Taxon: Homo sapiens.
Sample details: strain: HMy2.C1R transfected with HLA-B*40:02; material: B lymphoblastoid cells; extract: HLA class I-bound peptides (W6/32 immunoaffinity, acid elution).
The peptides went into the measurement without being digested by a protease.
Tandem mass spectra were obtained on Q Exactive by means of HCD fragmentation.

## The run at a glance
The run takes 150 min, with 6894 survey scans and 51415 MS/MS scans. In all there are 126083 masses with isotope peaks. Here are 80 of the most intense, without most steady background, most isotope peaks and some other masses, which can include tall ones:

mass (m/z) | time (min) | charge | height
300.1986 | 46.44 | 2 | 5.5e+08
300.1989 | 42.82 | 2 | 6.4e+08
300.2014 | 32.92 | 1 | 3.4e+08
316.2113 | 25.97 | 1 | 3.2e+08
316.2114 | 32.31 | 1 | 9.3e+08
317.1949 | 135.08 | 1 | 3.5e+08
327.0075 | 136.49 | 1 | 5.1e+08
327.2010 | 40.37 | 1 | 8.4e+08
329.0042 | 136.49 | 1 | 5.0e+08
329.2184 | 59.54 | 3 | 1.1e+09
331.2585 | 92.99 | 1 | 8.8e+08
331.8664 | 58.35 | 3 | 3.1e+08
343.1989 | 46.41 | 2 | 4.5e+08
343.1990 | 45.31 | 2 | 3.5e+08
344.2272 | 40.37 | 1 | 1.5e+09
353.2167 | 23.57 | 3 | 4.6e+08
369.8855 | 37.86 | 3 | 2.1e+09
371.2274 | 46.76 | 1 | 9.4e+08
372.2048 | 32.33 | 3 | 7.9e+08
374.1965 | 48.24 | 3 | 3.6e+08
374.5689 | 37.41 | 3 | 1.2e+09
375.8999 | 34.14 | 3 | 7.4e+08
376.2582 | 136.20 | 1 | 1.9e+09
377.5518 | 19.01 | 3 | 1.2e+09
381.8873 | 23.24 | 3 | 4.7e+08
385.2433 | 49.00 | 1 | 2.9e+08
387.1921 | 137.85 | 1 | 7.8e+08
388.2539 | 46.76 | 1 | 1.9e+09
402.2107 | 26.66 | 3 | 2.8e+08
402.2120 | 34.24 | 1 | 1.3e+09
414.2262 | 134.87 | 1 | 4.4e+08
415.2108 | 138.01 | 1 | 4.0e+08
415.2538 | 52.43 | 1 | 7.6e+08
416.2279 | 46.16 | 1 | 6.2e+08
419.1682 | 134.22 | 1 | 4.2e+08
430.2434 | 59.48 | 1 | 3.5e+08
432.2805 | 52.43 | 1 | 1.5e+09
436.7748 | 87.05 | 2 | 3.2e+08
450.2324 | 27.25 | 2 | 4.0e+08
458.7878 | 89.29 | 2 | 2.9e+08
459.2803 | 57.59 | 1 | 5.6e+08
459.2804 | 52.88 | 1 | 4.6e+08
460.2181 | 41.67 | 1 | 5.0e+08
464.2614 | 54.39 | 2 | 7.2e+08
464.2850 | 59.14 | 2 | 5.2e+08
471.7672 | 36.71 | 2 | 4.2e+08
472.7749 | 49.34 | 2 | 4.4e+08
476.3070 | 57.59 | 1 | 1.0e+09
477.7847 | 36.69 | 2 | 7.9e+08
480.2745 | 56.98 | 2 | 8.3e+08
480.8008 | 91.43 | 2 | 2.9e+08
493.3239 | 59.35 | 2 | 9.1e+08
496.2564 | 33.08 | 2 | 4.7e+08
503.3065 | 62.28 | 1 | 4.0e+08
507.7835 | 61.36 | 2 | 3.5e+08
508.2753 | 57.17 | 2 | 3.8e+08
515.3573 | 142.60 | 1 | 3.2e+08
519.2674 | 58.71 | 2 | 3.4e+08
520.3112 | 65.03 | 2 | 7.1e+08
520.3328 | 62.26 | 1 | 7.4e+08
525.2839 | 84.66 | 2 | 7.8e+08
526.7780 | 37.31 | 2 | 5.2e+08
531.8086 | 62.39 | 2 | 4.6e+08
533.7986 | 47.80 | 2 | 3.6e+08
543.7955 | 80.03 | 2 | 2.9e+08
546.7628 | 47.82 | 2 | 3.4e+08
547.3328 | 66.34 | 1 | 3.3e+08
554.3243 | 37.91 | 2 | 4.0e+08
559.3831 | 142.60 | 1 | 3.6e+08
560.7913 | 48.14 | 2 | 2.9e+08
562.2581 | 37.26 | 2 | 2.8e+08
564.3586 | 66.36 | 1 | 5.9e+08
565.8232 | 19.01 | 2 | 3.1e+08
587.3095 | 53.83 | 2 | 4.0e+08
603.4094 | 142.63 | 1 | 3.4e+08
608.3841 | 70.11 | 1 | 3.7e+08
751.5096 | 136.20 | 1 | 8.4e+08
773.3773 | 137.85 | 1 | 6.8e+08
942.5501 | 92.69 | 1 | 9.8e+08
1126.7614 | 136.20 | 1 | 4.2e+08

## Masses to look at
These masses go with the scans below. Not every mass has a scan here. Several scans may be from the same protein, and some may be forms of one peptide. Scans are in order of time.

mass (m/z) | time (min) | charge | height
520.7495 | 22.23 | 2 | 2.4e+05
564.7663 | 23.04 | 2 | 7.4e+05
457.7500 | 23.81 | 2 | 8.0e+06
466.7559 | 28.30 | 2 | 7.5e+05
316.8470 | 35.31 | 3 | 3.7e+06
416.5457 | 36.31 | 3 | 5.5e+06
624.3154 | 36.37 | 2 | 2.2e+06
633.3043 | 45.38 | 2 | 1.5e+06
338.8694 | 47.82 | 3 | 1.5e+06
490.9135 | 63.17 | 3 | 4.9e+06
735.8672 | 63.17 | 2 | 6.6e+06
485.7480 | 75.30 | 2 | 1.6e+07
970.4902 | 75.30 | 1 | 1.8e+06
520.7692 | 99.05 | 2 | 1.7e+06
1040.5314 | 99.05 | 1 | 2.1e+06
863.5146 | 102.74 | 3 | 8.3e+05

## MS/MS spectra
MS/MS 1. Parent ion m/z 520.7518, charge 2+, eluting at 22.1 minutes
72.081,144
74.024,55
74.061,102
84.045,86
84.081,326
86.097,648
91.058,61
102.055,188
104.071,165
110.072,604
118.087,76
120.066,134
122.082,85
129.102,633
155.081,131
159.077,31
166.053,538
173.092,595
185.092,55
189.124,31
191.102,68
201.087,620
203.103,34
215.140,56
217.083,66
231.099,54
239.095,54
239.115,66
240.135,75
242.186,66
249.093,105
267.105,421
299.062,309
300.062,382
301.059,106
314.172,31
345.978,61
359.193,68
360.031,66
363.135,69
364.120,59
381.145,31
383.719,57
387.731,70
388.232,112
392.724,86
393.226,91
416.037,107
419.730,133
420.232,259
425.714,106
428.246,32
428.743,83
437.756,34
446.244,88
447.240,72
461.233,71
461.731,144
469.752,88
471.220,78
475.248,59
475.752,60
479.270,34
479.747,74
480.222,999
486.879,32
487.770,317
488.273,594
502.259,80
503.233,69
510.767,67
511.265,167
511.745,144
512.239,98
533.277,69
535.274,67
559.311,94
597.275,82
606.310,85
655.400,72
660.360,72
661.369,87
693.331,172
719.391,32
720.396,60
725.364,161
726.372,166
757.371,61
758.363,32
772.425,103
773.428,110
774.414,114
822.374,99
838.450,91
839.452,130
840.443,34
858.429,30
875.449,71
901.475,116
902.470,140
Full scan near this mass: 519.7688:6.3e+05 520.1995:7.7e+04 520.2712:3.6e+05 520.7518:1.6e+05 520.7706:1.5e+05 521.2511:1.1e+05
Putative IDs:
1. KETSLTNTM[+15.9949]: 0.99
Interpreted peaks:
ion	m/z
immonium T	74.06
immonium E-H2O	84.05
immonium K-NH3	84.08
immonium L/I	86.10
immonium E	102.06
y1	166.05
y2-CH4SO	203.10
b2-H2O	240.14
y2-H2O	249.09
y2	267.11
b3	359.19
y3-H2O	363.14
y3-NH3	364.12
y3	381.15
precursor-H2O++	511.75
precursor-NH3++	512.24
b5	559.31
b6	660.36
b7-NH3	757.37
b8-NH3	858.43
b8	875.45

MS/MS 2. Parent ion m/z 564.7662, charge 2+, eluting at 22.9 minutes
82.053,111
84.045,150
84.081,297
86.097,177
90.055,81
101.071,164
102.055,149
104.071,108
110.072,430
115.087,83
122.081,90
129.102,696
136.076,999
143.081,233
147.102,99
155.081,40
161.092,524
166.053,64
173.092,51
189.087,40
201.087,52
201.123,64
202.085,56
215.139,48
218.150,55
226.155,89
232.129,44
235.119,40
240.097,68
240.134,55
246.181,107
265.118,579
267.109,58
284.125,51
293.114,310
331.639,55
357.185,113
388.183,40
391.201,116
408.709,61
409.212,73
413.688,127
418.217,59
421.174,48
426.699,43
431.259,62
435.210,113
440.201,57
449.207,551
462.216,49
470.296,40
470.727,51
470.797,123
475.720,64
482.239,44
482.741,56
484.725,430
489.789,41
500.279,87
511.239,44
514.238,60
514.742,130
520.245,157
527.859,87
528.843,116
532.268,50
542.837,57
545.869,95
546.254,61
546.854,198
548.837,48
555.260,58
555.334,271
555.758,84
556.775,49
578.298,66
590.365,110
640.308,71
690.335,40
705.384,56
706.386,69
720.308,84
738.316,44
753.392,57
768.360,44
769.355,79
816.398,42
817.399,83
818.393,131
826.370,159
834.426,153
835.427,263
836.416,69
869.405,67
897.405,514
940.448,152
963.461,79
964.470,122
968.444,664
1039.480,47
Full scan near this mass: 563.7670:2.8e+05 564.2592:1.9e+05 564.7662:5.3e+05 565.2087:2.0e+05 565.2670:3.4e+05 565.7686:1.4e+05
Putative IDs:
1. AERPGEEGAAAA: 0.95
Interpreted peaks:
ion	m/z
immonium E-H2O	84.05
y1	90.06
immonium E	102.06
y2-H2O	143.08
y2	161.09
a2	173.09
b2	201.09
y3	232.13
internal PGE	284.13
b3	357.19
b8++	413.69
b9-H2O++	440.20
b9++	449.21
b10-H2O++	475.72
b10++	484.73
b11-H2O++	511.24
b11++	520.25
precursor-H2O++	555.76
b6	640.31
b8	826.37
b9	897.41
a10	940.45
b10	968.44
b11	1039.48

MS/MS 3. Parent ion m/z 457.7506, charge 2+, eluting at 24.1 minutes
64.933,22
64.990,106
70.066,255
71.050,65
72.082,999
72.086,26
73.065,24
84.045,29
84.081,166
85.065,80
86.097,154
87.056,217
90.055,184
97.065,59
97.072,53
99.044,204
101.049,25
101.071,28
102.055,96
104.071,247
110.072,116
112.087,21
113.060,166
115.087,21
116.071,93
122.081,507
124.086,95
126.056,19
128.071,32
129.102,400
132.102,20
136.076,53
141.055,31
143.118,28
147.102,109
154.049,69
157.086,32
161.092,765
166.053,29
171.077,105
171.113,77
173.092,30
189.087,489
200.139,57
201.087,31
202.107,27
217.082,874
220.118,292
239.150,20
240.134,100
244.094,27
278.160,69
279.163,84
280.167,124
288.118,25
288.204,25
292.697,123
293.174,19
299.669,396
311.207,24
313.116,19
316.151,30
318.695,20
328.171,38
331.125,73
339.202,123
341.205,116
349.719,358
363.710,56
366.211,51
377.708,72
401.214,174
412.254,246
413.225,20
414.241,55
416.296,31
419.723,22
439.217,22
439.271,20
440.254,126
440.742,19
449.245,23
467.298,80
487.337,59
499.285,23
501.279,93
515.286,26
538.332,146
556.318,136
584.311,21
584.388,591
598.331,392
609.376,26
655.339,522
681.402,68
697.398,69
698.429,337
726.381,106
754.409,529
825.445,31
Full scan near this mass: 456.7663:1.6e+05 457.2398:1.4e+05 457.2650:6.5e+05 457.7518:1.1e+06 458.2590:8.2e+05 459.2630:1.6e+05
Putative IDs:
1. SEAKPAAVAA: 0.99
Interpreted peaks:
ion	m/z
immonium P	70.07
immonium V	72.08
immonium E-H2O	84.05
immonium K-NH3	84.08
y1	90.06
immonium E	102.06
internal AV-CO	143.12
y2	161.09
internal AV	171.11
internal EA-CO	173.09
a2	189.09
internal AK	200.14
internal EA	201.09
b2	217.08
internal PAA	240.13
b3	288.12
b7++	328.17
internal PAAV	339.20
y8-NH3++	341.21
y8++	349.72
b8++	377.71
b9++	413.23
y9++	414.24
precursor-NH3++	449.25
y6	499.29
b6	584.31
b7	655.34
y8-NH3	681.40
y8	698.43
b8	754.41
b9	825.45

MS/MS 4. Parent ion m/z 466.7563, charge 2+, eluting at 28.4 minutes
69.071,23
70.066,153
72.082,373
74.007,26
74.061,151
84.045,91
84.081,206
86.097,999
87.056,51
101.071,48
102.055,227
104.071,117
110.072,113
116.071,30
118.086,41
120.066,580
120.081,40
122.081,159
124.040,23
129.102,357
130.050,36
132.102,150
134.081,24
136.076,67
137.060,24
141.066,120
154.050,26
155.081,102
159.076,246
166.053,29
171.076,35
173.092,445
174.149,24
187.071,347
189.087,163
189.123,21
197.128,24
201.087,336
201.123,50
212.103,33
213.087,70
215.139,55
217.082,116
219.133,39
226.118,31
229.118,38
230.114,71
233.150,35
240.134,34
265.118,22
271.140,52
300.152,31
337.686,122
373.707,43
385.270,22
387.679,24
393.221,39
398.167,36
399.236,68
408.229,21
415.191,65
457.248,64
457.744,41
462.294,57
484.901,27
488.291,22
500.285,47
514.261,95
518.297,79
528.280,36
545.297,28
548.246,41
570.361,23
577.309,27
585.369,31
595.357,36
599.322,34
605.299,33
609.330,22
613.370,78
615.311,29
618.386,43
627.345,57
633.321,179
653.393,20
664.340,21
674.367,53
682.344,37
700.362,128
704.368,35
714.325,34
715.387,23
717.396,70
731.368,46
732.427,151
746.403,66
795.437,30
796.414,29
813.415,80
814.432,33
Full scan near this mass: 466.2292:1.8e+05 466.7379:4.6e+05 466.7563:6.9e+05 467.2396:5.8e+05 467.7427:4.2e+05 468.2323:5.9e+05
Putative IDs:
1. AENGVKTIT: 0.99
Interpreted peaks:
ion	m/z
immonium V	72.08
immonium T	74.06
immonium E-H2O	84.05
immonium K-NH3	84.08
immonium L/I	86.10
immonium N	87.06
y1-H2O	102.06
y1	120.07
a2	173.09
b2	201.09
y2-H2O	215.14
y2	233.15
internal NGV	271.14
internal NGVK	399.24
y4	462.29
b6	599.32
y6	618.39
b7-H2O	682.34
b7	700.36
y7	732.43
b8-H2O	795.44
b8-NH3	796.41
Looks chimeric with: GEIDGNKVT [z=2] - b2 187.07, y2 219.13, y5 518.30, y6 633.32, y7 746.40, b8 813.42

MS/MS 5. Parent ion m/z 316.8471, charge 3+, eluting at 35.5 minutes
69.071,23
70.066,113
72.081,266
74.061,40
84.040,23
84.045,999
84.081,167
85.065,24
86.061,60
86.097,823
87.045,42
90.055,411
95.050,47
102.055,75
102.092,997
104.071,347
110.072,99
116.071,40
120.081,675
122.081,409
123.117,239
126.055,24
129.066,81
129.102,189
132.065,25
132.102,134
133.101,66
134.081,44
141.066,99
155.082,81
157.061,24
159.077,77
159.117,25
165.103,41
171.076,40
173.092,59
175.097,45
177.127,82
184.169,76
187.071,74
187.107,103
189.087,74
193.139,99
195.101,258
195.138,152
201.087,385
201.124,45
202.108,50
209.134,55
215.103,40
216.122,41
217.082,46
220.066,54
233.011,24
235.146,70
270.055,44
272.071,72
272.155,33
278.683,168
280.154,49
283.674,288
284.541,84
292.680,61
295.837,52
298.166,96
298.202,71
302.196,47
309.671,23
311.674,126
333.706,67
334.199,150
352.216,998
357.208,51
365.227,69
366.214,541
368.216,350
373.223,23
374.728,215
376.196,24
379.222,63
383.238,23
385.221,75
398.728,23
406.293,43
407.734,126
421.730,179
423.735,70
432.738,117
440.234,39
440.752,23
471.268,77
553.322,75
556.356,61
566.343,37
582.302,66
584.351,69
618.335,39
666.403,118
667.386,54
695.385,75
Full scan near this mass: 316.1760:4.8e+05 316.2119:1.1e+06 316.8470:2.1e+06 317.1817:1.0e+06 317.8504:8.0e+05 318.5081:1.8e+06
Putative IDs:
1. GERKIFQA: 0.80
Interpreted peaks:
ion	m/z
immonium E-H2O	84.05
immonium K-NH3	84.08
immonium L/I	86.10
y1	90.06
immonium E	102.06
immonium F	120.08
a2	159.08
b2	187.07
y2-NH3	201.09
b5-H2O++	283.67
b5++	292.68
b6-H2O++	357.21
b6++	366.21
y6-NH3++	373.22
b7-NH3++	421.73
b4	471.27
a5	556.36
b5-H2O	566.34
b5	584.35

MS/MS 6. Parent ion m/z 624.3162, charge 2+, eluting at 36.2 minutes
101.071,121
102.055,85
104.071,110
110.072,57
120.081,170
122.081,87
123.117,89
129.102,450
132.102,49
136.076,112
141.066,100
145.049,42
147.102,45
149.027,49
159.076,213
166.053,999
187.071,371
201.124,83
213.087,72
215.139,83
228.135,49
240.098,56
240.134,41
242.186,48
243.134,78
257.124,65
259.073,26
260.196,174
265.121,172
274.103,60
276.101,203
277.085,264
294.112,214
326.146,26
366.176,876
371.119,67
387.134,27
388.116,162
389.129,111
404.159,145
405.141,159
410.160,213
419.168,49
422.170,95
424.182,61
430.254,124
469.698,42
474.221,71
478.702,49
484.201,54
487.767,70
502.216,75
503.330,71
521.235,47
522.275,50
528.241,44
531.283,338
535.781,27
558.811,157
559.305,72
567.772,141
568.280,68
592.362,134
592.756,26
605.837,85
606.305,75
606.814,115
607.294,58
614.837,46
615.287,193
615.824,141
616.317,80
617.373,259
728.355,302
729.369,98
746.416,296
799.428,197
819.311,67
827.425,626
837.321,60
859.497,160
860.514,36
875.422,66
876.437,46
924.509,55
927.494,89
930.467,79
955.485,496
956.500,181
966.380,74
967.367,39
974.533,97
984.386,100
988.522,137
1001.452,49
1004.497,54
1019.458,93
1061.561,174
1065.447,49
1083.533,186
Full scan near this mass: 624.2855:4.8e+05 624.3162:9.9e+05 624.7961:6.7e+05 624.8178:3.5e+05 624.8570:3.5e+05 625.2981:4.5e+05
Putative IDs:
1. GESDLENSRKL: 0.99
Interpreted peaks:
ion	m/z
immonium E	102.06
y1	132.10
a2	159.08
b2	187.07
y2-H2O	242.19
y2	260.20
b3	274.10
b4-H2O	371.12
b4	389.13
y7++	430.25
a5	474.22
b5-H2O	484.20
y8++	487.77
b5	502.22
y4	503.33
y9-H2O++	522.28
y9++	531.28
y5	617.37
y6	746.42
y7	859.50
y8	974.53
y9	1061.56

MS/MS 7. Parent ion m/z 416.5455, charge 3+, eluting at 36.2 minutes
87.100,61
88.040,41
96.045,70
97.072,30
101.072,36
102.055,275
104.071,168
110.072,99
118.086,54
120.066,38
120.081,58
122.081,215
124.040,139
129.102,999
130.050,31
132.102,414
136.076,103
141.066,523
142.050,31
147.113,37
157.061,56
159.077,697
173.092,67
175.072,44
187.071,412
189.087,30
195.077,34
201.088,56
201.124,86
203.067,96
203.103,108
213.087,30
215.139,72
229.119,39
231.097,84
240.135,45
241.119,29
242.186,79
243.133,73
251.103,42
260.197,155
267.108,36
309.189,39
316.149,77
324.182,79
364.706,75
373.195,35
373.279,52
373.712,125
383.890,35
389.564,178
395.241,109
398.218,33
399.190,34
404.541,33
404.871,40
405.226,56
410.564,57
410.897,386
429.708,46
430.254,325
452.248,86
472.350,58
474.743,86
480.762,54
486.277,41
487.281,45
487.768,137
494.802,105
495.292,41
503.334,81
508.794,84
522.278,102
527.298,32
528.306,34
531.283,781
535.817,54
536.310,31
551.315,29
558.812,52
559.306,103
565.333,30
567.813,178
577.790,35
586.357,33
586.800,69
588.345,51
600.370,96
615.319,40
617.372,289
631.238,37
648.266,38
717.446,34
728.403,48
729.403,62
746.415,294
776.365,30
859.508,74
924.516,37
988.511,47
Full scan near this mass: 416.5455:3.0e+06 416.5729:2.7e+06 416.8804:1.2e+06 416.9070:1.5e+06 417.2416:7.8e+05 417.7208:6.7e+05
Same neutral mass as scan 6, in a different charge state and at about the same time. Shared peaks include scan 6's y2, y4, y5, y6, y7, y7++, y8++ and y9++.
Putative IDs:
1. GESDLENSRKL: 0.99
Interpreted peaks:
ion	m/z
immonium D	88.04
immonium E	102.06
y1	132.10
a2	159.08
b2	187.07
y2-H2O	242.19
y2	260.20
y5++	309.19
internal SDL	316.15
y6-H2O++	364.71
y6++	373.71
y7++	430.25
internal NSRK	486.28
y8++	487.77
y4	503.33
y9-H2O++	522.28
y9++	531.28
y10-H2O++	586.80
y5	617.37
y6-H2O	728.40
y6	746.42
y7	859.51

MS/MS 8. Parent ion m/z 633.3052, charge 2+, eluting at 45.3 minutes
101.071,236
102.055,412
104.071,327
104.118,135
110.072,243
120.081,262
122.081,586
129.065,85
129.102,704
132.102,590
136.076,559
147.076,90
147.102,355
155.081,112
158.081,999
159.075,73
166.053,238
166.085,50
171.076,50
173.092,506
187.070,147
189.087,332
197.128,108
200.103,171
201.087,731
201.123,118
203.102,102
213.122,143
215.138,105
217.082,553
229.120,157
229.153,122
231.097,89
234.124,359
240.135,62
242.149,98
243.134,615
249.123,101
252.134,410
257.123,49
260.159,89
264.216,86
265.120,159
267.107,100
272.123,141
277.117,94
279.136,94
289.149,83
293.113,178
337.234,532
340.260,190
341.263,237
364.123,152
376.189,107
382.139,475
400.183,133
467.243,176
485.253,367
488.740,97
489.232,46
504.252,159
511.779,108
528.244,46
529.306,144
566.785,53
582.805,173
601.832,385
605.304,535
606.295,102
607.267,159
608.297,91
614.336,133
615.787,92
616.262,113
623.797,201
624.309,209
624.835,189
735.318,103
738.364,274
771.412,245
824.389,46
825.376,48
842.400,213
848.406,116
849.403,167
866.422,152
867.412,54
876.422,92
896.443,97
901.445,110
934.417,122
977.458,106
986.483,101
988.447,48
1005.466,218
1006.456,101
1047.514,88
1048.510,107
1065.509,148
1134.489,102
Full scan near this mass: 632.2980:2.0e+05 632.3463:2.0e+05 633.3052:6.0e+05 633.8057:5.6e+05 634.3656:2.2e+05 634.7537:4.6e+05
Putative IDs:
1. AEAQQGKEYEL: 0.99
Interpreted peaks:
ion	m/z
immonium Q	101.07
immonium E	102.06
y1	132.10
immonium Y	136.08
a2	173.09
b2	201.09
y2-H2O	243.13
b3	272.12
b4	400.18
y8-H2O++	488.74
y8-NH3++	489.23
b5	528.24
precursor-H2O++	624.31
y6	738.36
b8-H2O	824.39
b8-NH3	825.38
b8	842.40
y7-H2O	848.41
y7-NH3	849.40
y7	866.42
y8-NH3	977.46
b9-NH3	988.45
b9	1005.47
y9-H2O	1047.51
y9-NH3	1048.51
y9	1065.51
b10	1134.49

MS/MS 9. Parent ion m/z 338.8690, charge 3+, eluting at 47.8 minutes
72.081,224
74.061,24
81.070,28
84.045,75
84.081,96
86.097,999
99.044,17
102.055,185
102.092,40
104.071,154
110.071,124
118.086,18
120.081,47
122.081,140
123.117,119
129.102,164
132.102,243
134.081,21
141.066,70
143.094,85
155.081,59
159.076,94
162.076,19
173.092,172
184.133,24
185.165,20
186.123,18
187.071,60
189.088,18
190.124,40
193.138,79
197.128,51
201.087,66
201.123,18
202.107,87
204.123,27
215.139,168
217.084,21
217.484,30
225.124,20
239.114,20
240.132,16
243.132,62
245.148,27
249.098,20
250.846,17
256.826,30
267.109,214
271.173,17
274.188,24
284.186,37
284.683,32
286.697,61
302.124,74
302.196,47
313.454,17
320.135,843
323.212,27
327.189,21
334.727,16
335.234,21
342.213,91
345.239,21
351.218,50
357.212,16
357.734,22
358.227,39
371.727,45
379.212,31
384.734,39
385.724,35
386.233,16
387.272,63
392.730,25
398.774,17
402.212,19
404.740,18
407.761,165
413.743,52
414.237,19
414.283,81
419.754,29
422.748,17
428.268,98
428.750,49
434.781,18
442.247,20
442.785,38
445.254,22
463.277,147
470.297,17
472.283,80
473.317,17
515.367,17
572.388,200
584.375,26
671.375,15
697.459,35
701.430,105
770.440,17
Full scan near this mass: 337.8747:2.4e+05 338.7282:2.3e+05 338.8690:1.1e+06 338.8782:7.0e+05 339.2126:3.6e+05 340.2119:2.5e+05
Putative IDs:
1. AELEGKLRV: 0.99
Interpreted peaks:
ion	m/z
immonium V	72.08
immonium E-H2O	84.05
immonium K-NH3	84.08
immonium L/I	86.10
immonium E	102.06
y1	118.09
a2	173.09
b2	201.09
y2	274.19
y5++	286.70
y6-H2O++	342.21
y6++	351.22
y3	387.27
y7++	407.76
y8-H2O++	463.28
y8++	472.28
y4	515.37
y5	572.39
y6	701.43

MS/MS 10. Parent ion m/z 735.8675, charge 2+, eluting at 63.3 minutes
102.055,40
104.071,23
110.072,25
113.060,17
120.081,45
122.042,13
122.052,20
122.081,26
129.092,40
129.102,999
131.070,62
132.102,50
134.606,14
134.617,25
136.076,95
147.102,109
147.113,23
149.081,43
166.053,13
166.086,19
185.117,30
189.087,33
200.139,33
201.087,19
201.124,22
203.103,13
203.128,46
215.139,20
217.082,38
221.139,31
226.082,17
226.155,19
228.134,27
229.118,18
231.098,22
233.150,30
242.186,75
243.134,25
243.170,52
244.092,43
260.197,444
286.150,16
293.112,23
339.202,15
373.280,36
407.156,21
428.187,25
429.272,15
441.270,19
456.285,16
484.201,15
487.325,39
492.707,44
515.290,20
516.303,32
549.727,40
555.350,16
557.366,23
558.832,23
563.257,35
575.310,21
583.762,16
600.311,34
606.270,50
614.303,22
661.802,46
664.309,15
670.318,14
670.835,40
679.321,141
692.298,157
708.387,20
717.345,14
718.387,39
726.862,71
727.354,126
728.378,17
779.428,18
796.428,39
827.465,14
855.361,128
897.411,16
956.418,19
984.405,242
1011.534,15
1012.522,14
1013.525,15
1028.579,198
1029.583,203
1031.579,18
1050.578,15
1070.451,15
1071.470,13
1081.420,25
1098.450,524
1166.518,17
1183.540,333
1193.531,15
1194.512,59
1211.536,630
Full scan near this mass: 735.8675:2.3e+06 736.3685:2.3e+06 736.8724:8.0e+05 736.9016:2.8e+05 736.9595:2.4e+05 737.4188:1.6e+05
Putative IDs:
1. REYNEYENIKL: 0.99
Interpreted peaks:
ion	m/z
immonium E	102.06
y1	132.10
immonium Y	136.08
internal NI-CO	200.14
internal NE-H2O	226.08
internal NI	228.13
y2-H2O	242.19
y2-NH3	243.17
internal NE	244.09
y2	260.20
b2	286.15
internal EY	293.11
y3	373.28
internal EYN	407.16
b6++	428.19
y4	487.33
b7++	492.71
b8++	549.73
b4	563.26
b9++	606.27
b10-NH3++	661.80
a5	664.31
b10++	670.32
b5	692.30
precursor-H2O++	726.86
precursor-NH3++	727.35
y6	779.43
b6	855.36
b7	984.41
a8	1070.45
b8-NH3	1081.42
b8	1098.45
a9	1183.54
b9-H2O	1193.53
b9-NH3	1194.51
b9	1211.54

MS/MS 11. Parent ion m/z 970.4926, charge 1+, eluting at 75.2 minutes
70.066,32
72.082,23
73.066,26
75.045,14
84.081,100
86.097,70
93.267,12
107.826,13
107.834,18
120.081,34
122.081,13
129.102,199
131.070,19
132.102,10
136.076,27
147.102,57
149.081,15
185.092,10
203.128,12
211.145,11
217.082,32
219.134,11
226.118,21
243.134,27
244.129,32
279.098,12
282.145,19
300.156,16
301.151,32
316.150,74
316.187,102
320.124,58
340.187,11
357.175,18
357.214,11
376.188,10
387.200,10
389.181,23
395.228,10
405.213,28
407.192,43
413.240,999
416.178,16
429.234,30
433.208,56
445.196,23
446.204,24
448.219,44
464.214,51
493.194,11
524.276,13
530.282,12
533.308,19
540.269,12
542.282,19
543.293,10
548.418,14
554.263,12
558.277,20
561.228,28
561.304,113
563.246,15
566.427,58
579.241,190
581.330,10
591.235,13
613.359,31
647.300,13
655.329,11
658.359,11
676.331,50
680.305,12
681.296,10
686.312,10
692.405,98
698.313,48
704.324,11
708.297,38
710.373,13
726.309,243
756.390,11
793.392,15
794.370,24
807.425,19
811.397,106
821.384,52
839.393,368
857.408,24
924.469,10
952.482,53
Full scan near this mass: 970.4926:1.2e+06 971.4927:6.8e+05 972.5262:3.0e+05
Putative IDs:
1. YDKGDFIL: 0.99
Interpreted peaks:
ion	m/z
immonium K-NH3	84.08
immonium L/I	86.10
immonium F	120.08
y1	132.10
immonium Y	136.08
b2	279.10
internal DKG	301.15
internal GDF	320.12
internal DFI	376.19
b3	407.19
internal DKGD	416.18
internal GDFI	433.21
b4-H2O	446.20
internal KGDF	448.22
b4	464.21
b5-H2O	561.23
b5	579.24
y6	692.41
a6	698.31
b6-H2O	708.30
b6	726.31
y7	807.43
a7	811.40
b7-H2O	821.38
b7	839.39
precursor-H2O	952.48

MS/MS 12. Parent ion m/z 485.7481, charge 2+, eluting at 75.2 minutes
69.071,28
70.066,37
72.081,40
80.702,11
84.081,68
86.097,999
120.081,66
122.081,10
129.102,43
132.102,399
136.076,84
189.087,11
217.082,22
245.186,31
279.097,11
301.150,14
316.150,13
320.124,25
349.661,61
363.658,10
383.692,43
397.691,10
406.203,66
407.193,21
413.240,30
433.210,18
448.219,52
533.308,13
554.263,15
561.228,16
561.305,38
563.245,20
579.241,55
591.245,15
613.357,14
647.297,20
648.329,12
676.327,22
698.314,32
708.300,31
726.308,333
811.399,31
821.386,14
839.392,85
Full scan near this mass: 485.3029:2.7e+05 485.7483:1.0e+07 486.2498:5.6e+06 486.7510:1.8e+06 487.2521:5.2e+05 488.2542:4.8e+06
Same neutral mass as scan 11, in a different charge state and at about the same time. Recurring here: scan 11's b2, b3, b5, b6, b7 and y1.
Putative IDs:
1. YDKGDFIL: 0.99
Interpreted peaks:
ion	m/z
immonium K-NH3	84.08
immonium L/I	86.10
immonium F	120.08
y1	132.10
immonium Y	136.08
y2	245.19
b2	279.10
internal DKG	301.15
internal GDF	320.12
b6++	363.66
b3	407.19
internal GDFI	433.21
internal KGDF	448.22
b5-H2O	561.23
b5	579.24
a6	698.31
b6-H2O	708.30
b6	726.31
a7	811.40
b7-H2O	821.39
b7	839.39

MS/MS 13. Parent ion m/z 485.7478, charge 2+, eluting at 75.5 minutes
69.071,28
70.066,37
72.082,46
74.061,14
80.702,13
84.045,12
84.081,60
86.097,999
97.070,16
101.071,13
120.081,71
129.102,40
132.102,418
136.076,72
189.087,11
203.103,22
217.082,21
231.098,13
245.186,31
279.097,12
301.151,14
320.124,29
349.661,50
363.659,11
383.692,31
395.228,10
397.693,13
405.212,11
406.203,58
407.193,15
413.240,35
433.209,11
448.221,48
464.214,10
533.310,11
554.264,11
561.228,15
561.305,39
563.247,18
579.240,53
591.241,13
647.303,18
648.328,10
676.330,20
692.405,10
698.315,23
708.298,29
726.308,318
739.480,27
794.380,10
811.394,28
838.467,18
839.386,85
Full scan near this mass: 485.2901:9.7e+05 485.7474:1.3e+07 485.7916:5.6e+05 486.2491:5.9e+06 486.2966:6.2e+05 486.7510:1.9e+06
Same precursor as scan 12 and at about the same time. Shared peaks include that scan's b2, b3, b5, b6, b6++, b7, y1 and y2.
Putative IDs:
1. YDKGDFIL: 0.99
Interpreted peaks:
ion	m/z
immonium K-NH3	84.08
immonium L/I	86.10
immonium F	120.08
y1	132.10
immonium Y	136.08
y2	245.19
b2	279.10
internal DKG	301.15
internal GDF	320.12
b6++	363.66
b3	407.19
internal GDFI	433.21
internal KGDF	448.22
b4	464.21
b5-H2O	561.23
b5	579.24
y6	692.41
a6	698.32
b6-H2O	708.30
b6	726.31
a7	811.39
b7	839.39

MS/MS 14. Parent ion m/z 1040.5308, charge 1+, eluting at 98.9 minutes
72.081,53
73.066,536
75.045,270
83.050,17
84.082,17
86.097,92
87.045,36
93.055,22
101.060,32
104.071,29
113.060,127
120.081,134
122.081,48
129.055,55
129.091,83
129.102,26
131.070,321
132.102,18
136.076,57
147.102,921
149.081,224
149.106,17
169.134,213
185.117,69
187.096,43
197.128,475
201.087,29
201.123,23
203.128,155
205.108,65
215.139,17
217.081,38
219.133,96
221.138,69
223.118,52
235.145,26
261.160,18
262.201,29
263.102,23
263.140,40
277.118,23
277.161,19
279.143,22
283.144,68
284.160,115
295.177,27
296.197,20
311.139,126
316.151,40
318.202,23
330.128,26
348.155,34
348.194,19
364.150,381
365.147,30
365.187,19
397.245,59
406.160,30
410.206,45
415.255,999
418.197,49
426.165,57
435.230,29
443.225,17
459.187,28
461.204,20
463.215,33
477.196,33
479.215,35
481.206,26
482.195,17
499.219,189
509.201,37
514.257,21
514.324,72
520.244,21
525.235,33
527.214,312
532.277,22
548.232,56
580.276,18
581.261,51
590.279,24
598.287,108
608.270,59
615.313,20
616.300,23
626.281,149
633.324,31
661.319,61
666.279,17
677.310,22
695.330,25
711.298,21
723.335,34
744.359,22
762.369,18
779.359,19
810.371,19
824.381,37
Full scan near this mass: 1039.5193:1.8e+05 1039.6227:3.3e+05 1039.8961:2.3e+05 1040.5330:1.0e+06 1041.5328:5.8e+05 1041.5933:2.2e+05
Putative IDs:
1. TDFYVPVSL: 0.99
Interpreted peaks:
ion	m/z
immonium V	72.08
immonium L/I	86.10
immonium F	120.08
y1	132.10
immonium Y	136.08
y2-H2O	201.12
b2	217.08
y2	219.13
internal PVS	284.16
internal VPV	296.20
y3	318.20
b3	364.15
y4-H2O	397.25
internal FYV	410.21
y4	415.26
internal DFY	426.17
a4	499.22
b4-H2O	509.20
y5	514.32
internal DFYV	525.24
b4	527.21
a5	598.29
b5-H2O	608.27
b5	626.28
b6	723.34

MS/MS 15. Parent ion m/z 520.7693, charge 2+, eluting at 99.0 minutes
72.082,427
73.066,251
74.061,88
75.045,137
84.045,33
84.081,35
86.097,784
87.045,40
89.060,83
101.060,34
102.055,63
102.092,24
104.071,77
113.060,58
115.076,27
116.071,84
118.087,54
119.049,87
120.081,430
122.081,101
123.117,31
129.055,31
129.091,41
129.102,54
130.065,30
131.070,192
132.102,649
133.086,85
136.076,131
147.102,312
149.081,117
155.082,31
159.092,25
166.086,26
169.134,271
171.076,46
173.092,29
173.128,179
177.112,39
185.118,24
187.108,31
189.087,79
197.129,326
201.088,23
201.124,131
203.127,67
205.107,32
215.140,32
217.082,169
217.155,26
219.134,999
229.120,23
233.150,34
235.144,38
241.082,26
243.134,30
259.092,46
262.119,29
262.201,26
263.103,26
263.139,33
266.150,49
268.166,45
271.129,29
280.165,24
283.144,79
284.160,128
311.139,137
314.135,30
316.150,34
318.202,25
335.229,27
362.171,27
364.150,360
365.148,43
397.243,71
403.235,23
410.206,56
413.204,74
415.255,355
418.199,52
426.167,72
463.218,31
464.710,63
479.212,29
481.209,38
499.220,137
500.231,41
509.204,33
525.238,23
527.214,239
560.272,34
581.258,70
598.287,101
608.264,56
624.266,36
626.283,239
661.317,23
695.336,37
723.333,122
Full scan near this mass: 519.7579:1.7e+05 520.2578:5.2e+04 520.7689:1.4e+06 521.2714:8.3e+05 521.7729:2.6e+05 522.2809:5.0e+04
Same neutral mass as scan 14, at another charge and at about the same time. The peaks in common include scan 14's b3, b4, b5, b6, y1, y2, y3 and y4.
Putative IDs:
1. TDFYVPVSL: 0.99
Interpreted peaks:
ion	m/z
immonium V	72.08
a1	74.06
immonium L/I	86.10
immonium F	120.08
y1	132.10
immonium Y	136.08
internal VP-CO	169.13
internal VS	187.11
a2	189.09
internal VP	197.13
y2-H2O	201.12
b2	217.08
y2	219.13
internal YV-CO	235.14
internal DF	263.10
internal YV	263.14
internal PVS-H2O	266.15
internal FY-CO	283.14
internal PVS	284.16
internal FY	311.14
y3	318.20
b3	364.15
y4-H2O	397.24
internal FYV	410.21
y4	415.26
internal DFY	426.17
a4	499.22
b4-H2O	509.20
internal DFYV	525.24
b4	527.21
a5	598.29
b5	626.28
a6	695.34
b6	723.33

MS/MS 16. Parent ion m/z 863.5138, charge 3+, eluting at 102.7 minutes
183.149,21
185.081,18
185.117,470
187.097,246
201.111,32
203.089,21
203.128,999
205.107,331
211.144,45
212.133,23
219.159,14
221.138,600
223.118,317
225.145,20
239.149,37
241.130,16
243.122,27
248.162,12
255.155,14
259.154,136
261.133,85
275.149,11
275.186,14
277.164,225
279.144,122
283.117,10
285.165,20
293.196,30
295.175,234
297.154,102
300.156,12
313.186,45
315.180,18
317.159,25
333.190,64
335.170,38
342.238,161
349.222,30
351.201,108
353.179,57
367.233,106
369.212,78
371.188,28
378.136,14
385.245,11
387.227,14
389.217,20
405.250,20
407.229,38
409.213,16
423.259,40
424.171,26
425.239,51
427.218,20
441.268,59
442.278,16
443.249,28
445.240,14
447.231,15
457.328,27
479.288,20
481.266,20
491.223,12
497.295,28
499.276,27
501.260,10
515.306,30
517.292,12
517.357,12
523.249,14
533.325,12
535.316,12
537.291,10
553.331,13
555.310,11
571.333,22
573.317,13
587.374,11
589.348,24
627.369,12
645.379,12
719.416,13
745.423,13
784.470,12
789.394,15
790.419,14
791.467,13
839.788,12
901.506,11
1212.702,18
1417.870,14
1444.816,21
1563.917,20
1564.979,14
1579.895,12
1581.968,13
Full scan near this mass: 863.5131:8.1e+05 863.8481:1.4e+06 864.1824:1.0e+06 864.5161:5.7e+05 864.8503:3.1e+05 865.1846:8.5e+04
Putative IDs: unidentified

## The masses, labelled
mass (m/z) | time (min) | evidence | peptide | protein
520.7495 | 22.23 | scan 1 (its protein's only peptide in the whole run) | KETSLTNTM[+15.9949] | DAPK1 (rests on one peptide)
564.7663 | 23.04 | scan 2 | AERPGEEGAAAA | FAM83D
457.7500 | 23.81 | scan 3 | SEAKPAAVAA | TLN1
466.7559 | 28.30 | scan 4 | AENGVKTIT | PLIN2
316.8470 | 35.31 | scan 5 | GERKIFQA (uncertain) | TLN1, if the peptide is right
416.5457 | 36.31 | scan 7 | GESDLENSRKL | TLN1
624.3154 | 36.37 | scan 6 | GESDLENSRKL | TLN1
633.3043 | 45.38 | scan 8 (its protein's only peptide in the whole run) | AEAQQGKEYEL | GHDC (rests on one peptide)
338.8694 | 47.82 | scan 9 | AELEGKLRV | TRAF1
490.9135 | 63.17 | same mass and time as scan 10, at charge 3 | REYNEYENIKL | IKZF3
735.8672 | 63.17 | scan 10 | REYNEYENIKL | IKZF3
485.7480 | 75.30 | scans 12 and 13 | YDKGDFIL | NOMO1 (or a close relative)
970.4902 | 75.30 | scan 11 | YDKGDFIL | NOMO1 (or a close relative)
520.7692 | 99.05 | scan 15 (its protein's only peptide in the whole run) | TDFYVPVSL | ARSA (rests on one peptide)
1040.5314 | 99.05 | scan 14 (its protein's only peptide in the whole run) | TDFYVPVSL | ARSA (rests on one peptide)
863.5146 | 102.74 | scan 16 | unknown | -

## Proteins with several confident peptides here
- Scans 3, 6 and 7: 2 peptides of Talin-1 (TLN1, Q9Y490). These scans cover residues 846-856 and 1898-1907 of its 2541 residues. Scan 5 may belong here too.